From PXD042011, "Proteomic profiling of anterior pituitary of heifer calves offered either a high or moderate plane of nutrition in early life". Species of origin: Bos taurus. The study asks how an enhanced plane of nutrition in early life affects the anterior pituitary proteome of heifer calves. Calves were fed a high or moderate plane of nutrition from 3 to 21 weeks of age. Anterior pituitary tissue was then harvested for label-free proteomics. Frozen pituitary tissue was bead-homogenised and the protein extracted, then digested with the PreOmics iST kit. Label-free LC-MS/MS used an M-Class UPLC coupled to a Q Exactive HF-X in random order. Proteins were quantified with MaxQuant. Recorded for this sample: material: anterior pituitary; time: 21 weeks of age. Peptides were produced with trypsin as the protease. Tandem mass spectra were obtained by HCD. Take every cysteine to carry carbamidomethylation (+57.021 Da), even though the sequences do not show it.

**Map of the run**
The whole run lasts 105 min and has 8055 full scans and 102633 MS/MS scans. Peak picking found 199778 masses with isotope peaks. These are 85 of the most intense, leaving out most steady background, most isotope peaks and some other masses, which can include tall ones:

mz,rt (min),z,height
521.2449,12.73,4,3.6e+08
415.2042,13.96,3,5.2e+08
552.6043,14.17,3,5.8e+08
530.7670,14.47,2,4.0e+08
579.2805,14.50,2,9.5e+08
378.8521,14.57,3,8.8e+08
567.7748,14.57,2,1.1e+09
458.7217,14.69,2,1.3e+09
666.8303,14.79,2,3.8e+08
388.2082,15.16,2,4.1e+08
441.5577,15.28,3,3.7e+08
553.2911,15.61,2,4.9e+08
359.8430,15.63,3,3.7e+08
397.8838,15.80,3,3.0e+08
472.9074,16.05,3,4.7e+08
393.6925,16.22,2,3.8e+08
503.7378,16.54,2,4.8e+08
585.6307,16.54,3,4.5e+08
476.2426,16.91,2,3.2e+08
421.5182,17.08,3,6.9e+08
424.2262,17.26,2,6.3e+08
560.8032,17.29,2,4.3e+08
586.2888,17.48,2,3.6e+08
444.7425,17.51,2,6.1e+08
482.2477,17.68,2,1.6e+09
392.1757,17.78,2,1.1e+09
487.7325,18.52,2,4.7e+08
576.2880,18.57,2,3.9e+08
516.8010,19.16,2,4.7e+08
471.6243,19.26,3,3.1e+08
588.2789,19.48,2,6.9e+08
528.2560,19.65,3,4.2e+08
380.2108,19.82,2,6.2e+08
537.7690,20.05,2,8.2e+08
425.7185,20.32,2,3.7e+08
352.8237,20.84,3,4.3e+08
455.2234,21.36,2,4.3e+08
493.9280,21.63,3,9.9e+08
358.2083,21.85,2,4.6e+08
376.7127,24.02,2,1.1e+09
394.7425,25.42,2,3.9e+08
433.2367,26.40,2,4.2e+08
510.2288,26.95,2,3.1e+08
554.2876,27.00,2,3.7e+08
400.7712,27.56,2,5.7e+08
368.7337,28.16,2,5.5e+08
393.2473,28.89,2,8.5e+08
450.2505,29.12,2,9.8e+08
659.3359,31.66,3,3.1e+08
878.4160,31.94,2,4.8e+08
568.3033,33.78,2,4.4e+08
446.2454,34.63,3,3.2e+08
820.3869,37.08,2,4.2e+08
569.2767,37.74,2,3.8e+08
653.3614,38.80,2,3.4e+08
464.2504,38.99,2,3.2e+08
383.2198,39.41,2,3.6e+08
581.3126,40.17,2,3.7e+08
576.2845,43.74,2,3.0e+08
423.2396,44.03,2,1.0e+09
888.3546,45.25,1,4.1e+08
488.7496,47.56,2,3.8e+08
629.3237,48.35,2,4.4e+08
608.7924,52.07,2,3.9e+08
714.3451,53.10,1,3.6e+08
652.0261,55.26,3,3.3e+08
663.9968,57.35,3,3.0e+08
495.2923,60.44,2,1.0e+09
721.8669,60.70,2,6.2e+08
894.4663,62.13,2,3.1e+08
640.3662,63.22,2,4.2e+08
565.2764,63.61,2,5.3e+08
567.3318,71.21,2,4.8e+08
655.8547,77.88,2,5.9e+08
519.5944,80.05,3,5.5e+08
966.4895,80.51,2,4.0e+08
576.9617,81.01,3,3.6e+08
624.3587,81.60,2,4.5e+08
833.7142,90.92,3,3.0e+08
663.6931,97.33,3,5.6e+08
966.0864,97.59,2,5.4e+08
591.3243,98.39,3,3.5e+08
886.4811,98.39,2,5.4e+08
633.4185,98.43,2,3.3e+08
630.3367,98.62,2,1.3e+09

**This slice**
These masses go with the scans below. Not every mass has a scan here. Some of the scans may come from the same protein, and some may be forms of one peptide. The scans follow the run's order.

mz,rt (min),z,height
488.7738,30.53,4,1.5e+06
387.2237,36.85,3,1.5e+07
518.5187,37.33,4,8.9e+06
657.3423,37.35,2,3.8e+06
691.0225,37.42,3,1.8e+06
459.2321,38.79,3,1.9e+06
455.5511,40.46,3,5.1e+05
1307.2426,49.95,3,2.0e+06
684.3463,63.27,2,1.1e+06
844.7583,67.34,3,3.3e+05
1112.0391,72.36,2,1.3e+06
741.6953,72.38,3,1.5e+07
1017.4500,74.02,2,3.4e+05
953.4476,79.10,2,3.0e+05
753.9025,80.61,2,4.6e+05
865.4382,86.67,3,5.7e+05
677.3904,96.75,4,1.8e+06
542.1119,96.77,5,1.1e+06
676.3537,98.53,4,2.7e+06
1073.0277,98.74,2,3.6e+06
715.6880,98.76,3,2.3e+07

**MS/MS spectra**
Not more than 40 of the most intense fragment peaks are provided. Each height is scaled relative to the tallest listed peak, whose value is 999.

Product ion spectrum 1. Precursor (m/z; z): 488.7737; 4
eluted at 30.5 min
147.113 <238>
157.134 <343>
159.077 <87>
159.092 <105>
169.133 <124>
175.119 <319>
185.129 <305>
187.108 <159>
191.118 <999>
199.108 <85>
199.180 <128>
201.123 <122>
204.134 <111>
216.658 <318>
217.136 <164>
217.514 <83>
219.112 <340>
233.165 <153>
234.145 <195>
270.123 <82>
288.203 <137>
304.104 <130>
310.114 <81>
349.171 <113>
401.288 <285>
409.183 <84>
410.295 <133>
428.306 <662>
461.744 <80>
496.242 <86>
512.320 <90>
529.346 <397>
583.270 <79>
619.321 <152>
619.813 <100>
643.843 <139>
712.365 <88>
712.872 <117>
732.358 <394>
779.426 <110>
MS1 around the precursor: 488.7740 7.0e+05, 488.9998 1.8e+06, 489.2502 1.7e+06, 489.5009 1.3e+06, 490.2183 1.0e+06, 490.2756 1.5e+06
Plausible peptides:
1) RWLYQRPQASHQLLR (0.90)
Explained peaks: 159.092 imm(W) | 175.119 y1 | 288.203 y2 | 401.288 y3 | 512.320 y4-NH3 | 529.346 y4 | 643.843 b10++ | 712.365 b11++ | 712.872 b11++ isotope

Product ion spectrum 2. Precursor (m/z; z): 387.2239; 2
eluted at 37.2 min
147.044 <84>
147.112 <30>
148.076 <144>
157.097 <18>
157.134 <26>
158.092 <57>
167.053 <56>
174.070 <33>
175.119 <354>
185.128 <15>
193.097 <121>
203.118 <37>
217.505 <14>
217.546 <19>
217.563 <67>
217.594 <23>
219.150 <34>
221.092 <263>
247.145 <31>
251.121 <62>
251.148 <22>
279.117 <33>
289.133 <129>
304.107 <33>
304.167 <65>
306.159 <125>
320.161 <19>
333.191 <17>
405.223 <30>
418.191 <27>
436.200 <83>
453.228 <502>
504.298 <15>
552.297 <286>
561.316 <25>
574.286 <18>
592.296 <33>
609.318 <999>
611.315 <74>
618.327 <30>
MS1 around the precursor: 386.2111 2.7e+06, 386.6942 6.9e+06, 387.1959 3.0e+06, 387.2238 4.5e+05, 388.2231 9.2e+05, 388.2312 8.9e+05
Plausible peptides: unknown

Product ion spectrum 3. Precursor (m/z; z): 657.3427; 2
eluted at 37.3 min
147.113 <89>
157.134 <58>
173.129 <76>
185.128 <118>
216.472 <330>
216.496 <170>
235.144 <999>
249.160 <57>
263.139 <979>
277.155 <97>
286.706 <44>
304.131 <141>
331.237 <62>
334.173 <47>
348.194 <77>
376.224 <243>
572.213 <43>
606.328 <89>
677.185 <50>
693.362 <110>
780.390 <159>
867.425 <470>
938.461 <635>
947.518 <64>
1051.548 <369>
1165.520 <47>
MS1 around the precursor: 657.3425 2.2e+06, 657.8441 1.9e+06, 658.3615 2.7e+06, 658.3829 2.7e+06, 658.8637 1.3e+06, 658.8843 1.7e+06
Plausible peptides:
1) VYIASSSGSMAIK (0.99)
Explained peaks: 147.113 y1 | 157.134 int IA-CO | 185.128 int IA | 235.144 a2 | 249.160 int YI-CO | 263.139 b2 | 277.155 int YI | 331.237 y3 | 348.194 int YIA | 376.224 b3 | 606.328 y6 | 693.362 y7 | 780.390 y8 | 867.425 y9 | 938.461 y10 | 1051.548 y11

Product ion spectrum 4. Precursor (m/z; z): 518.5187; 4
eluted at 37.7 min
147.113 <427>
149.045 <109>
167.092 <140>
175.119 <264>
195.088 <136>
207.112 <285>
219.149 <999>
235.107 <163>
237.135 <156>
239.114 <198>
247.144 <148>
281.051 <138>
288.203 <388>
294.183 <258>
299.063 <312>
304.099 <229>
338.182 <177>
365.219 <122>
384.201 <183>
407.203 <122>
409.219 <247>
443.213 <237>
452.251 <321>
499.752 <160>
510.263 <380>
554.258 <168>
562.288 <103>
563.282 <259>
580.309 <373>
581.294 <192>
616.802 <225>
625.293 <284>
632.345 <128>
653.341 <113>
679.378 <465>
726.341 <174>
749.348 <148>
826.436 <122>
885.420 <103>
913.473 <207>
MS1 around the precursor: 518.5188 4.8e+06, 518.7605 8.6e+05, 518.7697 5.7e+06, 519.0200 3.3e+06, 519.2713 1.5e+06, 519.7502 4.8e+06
Plausible peptides:
1) FVHTSVHGVGHSFVQSAFK (0.99)
Explained peaks: 147.113 y1 | 167.092 int HG-CO | 195.088 int HG | 207.112 int SF-CO | 219.149 a2 | 235.107 int SF | 237.135 int VH | 239.114 int HT | 247.144 b2 | 294.183 y2 | 365.219 y3 | 384.201 b3 | 452.251 y4 | 580.309 y5 | 653.341 b6-H2O | 679.378 y6 | 826.436 y7 | 913.473 y8
Apparently also in the isolation window: RHEMPPHIYAITDTAYR (4+), giving 175.119 y1 | 338.182 y2 | 409.219 y3 | 510.263 y4 | 625.293 y5 | 726.341 y6 | 885.420 b7

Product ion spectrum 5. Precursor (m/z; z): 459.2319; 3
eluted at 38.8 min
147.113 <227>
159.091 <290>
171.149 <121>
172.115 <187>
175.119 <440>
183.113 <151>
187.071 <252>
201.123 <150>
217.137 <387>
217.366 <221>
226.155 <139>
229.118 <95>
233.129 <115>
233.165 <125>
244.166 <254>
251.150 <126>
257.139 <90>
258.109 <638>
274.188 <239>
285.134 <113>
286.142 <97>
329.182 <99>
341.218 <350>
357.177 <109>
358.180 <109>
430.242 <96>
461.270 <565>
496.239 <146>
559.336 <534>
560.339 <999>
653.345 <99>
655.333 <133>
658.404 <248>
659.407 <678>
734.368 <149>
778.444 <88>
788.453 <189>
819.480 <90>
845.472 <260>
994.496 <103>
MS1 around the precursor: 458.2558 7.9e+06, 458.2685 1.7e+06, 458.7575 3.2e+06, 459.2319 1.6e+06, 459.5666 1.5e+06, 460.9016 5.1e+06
Plausible peptides:
1) MLHFLTHYADK (0.90)
Explained peaks: 147.113 y1 | 217.137 a2 | 496.239 y4 | 994.496 y8
Apparently also in the isolation window: AGEVVWVR (2+), giving 175.119 y1 | 258.109 b3 | 274.188 y2 | 357.177 b4 | 559.336 y4 | 658.404 y5

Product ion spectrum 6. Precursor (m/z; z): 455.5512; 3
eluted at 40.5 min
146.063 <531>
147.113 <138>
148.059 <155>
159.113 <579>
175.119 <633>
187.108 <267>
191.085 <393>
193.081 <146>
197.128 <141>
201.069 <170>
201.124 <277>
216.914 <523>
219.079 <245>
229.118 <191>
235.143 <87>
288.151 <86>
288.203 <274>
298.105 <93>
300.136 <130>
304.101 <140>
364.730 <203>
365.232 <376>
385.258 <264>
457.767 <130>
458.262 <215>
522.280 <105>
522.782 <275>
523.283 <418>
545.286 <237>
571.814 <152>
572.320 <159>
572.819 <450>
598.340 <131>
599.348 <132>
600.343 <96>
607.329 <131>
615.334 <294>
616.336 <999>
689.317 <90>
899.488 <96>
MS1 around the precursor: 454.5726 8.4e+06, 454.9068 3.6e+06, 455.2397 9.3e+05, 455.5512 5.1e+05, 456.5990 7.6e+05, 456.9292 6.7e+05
Plausible peptides:
1) RMWQSMCPLR (0.99)
Explained peaks: 175.119 y1 | 288.151 b2 | 288.203 y2 | 385.258 y3 | 545.286 y4 | 689.317 b5

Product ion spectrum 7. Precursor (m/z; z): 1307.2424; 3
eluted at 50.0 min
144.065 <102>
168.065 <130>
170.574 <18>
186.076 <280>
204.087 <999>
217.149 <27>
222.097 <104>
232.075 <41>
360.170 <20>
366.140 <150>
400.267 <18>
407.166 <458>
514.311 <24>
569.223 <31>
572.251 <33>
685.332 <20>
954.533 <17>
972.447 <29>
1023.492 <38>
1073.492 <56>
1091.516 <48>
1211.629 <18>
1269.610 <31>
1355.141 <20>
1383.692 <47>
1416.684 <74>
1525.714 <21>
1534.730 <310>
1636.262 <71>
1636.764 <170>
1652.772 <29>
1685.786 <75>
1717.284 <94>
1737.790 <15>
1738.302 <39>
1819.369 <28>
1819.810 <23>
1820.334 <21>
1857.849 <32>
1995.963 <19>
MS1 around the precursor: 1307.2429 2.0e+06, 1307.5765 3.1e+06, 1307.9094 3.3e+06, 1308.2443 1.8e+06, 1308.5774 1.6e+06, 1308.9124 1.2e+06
Plausible peptides: no reliable match

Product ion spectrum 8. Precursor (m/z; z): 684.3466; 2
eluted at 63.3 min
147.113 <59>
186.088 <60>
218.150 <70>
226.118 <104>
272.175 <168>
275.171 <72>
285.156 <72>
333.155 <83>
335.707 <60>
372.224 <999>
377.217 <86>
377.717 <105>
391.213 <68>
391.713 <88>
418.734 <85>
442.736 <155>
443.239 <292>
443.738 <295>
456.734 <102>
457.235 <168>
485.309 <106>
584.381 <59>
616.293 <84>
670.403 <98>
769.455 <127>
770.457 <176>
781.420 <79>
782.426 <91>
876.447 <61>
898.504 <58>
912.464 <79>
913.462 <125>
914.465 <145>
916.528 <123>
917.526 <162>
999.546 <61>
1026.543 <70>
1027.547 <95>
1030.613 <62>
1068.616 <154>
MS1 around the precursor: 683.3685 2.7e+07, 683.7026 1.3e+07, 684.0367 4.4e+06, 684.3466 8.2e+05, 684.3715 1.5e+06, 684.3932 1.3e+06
Plausible peptides:
1) SGAYLFLPDGEAK (0.75)
2) something unlisted (0.25)
Explained peaks: 147.113 y1 | 218.150 y2 | 616.293 y6 | 876.447 y8

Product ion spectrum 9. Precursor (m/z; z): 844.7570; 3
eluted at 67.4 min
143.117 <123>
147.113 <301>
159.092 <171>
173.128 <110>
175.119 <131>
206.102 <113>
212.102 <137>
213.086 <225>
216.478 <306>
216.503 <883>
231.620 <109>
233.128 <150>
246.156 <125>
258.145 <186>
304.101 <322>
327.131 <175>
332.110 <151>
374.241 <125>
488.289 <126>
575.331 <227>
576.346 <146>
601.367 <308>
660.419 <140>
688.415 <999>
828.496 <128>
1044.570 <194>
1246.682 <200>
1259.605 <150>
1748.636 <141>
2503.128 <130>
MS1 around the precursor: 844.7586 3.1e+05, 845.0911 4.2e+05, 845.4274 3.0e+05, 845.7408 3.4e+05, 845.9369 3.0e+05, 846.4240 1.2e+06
Plausible peptides:
1) RVTFALPNDEDTEDTNILNVQK (0.90)
Explained peaks: 147.113 y1 | 258.145 y2-NH3 | 327.131 int PND | 374.241 y3 | 488.289 y4 | 575.331 b5 | 601.367 y5 | 660.419 a6 | 688.415 b6 | 828.496 y7 | 1044.570 y9

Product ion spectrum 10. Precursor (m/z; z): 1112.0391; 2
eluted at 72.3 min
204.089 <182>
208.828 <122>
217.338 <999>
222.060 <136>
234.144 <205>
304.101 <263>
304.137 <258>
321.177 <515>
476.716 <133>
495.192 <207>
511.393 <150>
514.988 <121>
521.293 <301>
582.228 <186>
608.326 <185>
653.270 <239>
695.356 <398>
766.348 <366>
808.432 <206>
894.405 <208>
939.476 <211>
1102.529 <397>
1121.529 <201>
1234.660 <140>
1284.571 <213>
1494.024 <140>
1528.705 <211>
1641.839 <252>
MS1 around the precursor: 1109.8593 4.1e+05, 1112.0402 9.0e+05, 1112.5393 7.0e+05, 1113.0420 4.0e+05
Plausible peptides:
1) NQDHSALQNLYMLSSTVSSK (0.99)
Explained peaks: 234.144 y2 | 321.177 y3 | 495.192 b4 | 521.293 y5 | 582.228 b5 | 608.326 y6 | 653.270 b6 | 695.356 y7 | 766.348 b7 | 808.432 y8 | 894.405 b8 | 939.476 y9 | 1102.529 y10 | 1121.529 b10 | 1528.705 b13 | 1641.839 y15

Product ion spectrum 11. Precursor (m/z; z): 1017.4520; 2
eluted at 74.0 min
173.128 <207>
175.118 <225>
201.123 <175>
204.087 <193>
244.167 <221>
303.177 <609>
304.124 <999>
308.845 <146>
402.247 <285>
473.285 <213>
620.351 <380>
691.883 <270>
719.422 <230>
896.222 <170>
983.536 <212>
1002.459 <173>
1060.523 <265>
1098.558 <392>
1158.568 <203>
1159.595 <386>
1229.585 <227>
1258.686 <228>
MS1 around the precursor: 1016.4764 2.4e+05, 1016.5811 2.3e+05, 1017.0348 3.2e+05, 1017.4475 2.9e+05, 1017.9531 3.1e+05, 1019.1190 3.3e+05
Plausible peptides:
1) VTMNDEDMDTYVFAVGAR (0.99)
Explained peaks: 173.128 a2 | 175.118 y1 | 201.123 b2 | 303.177 y3 | 402.247 y4 | 473.285 y5 | 620.351 y6 | 719.422 y7 | 983.536 y9 | 1098.558 y10 | 1229.585 y11

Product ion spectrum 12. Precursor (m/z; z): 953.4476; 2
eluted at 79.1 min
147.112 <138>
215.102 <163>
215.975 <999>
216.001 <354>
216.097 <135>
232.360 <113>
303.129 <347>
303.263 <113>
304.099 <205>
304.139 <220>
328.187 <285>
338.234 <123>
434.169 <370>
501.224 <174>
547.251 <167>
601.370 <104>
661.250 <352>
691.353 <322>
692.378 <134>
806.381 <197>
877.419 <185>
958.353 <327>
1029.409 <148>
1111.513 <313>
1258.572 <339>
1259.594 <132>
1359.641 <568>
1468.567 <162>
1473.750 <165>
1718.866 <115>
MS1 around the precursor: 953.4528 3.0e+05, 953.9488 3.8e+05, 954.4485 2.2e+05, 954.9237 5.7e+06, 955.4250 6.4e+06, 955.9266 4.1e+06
Plausible peptides:
1) SSQMITFSFAN(deam)GGVATMR (0.90)
Explained peaks: 303.129 b3 | 434.169 b4 | 547.251 b5 | 691.353 y7 | 806.381 y8 | 877.419 y9 | 1111.513 y11 | 1258.572 y12 | 1359.641 y13

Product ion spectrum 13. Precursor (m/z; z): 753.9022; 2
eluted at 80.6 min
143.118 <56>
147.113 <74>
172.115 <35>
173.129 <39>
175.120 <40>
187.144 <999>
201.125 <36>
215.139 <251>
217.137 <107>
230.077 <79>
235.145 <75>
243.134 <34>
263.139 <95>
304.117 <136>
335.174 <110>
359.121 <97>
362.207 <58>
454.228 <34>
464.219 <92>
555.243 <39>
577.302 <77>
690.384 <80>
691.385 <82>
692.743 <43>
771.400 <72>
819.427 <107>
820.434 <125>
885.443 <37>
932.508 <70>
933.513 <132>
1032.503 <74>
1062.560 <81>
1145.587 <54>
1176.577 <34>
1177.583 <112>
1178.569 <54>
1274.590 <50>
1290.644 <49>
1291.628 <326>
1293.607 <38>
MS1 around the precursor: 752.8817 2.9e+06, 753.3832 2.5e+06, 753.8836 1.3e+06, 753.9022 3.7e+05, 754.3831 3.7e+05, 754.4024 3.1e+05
Plausible peptides:
1) YVVLFNPLEQER (0.90)
Explained peaks: 175.120 y1 | 235.145 a2 | 263.139 b2 | 362.207 b3 | 771.400 y6 | 885.443 y7 | 1032.503 y8 | 1145.587 y9
Apparently also in the isolation window: TLNDELEIIEGMK (2+), giving 147.113 y1 | 215.139 b2 | 335.174 y3 | 464.219 y4 | 577.302 y5 | 690.384 y6 | 819.427 y7 | 932.508 y8 | 1176.577 y10

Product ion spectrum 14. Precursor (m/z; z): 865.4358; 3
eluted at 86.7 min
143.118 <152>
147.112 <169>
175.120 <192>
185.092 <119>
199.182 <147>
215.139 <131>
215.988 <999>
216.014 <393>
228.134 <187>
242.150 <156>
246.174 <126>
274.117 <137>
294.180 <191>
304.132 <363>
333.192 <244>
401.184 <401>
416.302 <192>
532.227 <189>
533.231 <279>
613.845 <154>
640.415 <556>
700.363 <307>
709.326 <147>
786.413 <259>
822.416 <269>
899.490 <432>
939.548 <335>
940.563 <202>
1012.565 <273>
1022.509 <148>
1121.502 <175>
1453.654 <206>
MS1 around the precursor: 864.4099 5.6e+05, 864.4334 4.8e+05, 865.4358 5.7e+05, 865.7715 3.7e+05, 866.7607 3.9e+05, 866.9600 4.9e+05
Plausible peptides:
1) TRQGTELLIQSDNDTVINDWFK with an M+1 precursor (0.90)
Explained peaks: 147.112 y1 | 294.180 y2 | 709.326 y5 | 786.413 b7 | 822.416 y6 | 899.490 b8 | 1012.565 b9 | 1453.654 y12

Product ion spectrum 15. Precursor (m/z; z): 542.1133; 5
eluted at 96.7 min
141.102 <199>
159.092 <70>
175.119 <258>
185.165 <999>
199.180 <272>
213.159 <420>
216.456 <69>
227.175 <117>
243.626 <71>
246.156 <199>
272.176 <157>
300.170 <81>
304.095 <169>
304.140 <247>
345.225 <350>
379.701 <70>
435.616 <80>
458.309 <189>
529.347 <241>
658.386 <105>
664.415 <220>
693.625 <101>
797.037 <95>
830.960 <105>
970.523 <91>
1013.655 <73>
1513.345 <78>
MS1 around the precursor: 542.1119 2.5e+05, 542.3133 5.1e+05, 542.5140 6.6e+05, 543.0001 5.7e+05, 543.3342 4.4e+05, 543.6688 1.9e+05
Plausible peptides:
1) LVILDEIHLLHDDRGPVLEALVAR (0.90)
Explained peaks: 175.119 y1 | 185.165 a2 | 199.180 int IL-CO | 213.159 b2 | 227.175 int IL | 246.156 y2 | 345.225 y3 | 458.309 y4 | 529.347 y5 | 658.386 y6 | 830.960 y15++

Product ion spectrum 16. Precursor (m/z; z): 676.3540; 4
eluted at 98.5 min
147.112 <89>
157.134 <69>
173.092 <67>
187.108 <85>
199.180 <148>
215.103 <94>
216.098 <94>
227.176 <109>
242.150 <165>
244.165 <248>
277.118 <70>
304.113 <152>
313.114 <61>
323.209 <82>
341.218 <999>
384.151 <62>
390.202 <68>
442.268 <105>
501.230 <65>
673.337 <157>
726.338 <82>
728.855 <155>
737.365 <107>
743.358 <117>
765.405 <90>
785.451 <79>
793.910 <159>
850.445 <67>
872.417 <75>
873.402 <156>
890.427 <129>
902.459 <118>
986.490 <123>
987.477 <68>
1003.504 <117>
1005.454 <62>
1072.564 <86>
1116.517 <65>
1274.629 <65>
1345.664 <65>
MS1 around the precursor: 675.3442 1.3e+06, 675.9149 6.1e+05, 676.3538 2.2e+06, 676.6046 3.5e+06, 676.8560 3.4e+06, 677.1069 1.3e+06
Plausible peptides:
1) VDNTAIEFLLLQASDGIHHWTPPK (0.99)
Explained peaks: 147.112 y1 | 173.092 int TA | 187.108 a2 | 199.180 int LL-CO | 215.103 b2 | 216.098 int NT | 227.176 int LL | 242.150 int LQ | 244.165 y2 | 277.118 int EF | 323.209 y3-H2O | 341.218 y3 | 390.202 int IEF | 442.268 y4 | 501.230 b5 | 673.337 y12++ | 728.855 y13-NH3++ | 737.365 y13++ | 743.358 b7 | 765.405 y6 | 793.910 y14++ | 850.445 y15++ | 872.417 b8-H2O | 873.402 b8-NH3 | 890.427 b8 | 902.459 y7 | 986.490 b9-NH3 | 1003.504 b9 | 1072.564 y9 | 1274.629 y11 | 1345.664 y12

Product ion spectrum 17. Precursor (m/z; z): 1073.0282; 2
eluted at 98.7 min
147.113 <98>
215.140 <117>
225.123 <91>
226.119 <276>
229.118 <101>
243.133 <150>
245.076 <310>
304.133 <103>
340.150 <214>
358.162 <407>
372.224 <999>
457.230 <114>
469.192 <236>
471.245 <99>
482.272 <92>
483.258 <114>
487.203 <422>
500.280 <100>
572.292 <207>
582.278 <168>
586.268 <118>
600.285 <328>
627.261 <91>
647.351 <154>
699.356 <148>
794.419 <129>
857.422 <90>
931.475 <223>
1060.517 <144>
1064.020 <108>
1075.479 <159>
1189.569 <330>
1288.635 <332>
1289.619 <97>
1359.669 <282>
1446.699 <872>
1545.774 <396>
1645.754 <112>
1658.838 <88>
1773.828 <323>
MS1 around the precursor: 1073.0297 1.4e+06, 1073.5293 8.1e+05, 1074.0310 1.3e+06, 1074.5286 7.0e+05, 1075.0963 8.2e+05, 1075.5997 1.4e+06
Plausible peptides:
1) ELDELVSAVEEHFFQPQK (0.99)
Explained peaks: 147.113 y1 | 215.140 a2 | 225.123 b2-H2O | 226.119 int QP | 229.118 int LD | 243.133 b2 | 245.076 int DE | 340.150 b3-H2O | 358.162 b3 | 372.224 y3 | 457.230 int DELV | 469.192 b4-H2O | 471.245 int LDEL | 482.272 y4-H2O | 483.258 y4-NH3 | 487.203 b4 | 500.280 y4 | 572.292 a5 | 582.278 b5-H2O | 600.285 b5 | 647.351 y5 | 699.356 b6 | 794.419 y6 | 857.422 b8 | 931.475 y7 | 1060.517 y8 | 1064.020 parent-H2O++ | 1189.569 y9 | 1288.635 y10 | 1359.669 y11 | 1446.699 y12 | 1545.774 y13 | 1645.754 b14 | 1658.838 y14 | 1773.828 b15

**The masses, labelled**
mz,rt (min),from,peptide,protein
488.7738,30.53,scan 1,RWLYQRPQASHQLLR,UROD
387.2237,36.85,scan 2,not assigned,-
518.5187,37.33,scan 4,FVHTSVHGVGHSFVQSAFK,PGM2
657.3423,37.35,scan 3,VYIASSSGSMAIK,SH3BGRL
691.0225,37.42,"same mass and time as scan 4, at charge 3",FVHTSVHGVGHSFVQSAFK,PGM2
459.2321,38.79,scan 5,MLHFLTHYADK,CCDC47
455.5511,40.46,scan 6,RMWQSMCPLR,SNRNP200
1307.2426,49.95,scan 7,not assigned,-
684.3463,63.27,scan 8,SGAYLFLPDGEAK (uncertain),"MAN2A2, if the peptide is right"
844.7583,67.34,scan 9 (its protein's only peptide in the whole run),RVTFALPNDEDTEDTNILNVQK,MPHOSPH10 (rests on one peptide)
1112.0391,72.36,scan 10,NQDHSALQNLYMLSSTVSSK,PGM2
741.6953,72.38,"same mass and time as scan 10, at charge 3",NQDHSALQNLYMLSSTVSSK,PGM2
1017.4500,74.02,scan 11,VTMNDEDMDTYVFAVGAR,CCDC47
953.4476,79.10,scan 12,SSQMITFSFAN(deam)GGVATMR,PGM2
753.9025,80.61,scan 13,YVVLFNPLEQER,MAN2A2
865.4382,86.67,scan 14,TRQGTELLIQSDNDTVINDWFK with an M+1 precursor,ARHGAP12
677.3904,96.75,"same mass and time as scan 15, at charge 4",LVILDEIHLLHDDRGPVLEALVAR,SNRNP200
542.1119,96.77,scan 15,LVILDEIHLLHDDRGPVLEALVAR,SNRNP200
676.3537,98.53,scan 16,VDNTAIEFLLLQASDGIHHWTPPK,NUDT2
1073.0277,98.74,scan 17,ELDELVSAVEEHFFQPQK,PGM2
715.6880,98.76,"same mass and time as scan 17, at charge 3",ELDELVSAVEEHFFQPQK,PGM2

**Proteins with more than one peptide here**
- Scans 4, 10, 12 and 17: 4 peptides of PGM2 protein (PGM2, A6QQ11). These scans cover residues 265-283, 378-397, 556-573 and 602-619 of its 627 residues.
- Scans 5 and 11: 2 peptides of PAT complex subunit CCDC47 (CCDC47, Q3ZC50). These scans cover residues 249-266 and 317-327 of its 483 residues.
- Scans 6 and 15: 2 peptides of U5 small nuclear ribonucleoprotein 200 kDa helicase (SNRNP200, E1BH78). These scans cover residues 611-634 and 1121-1130 of its 2136 residues.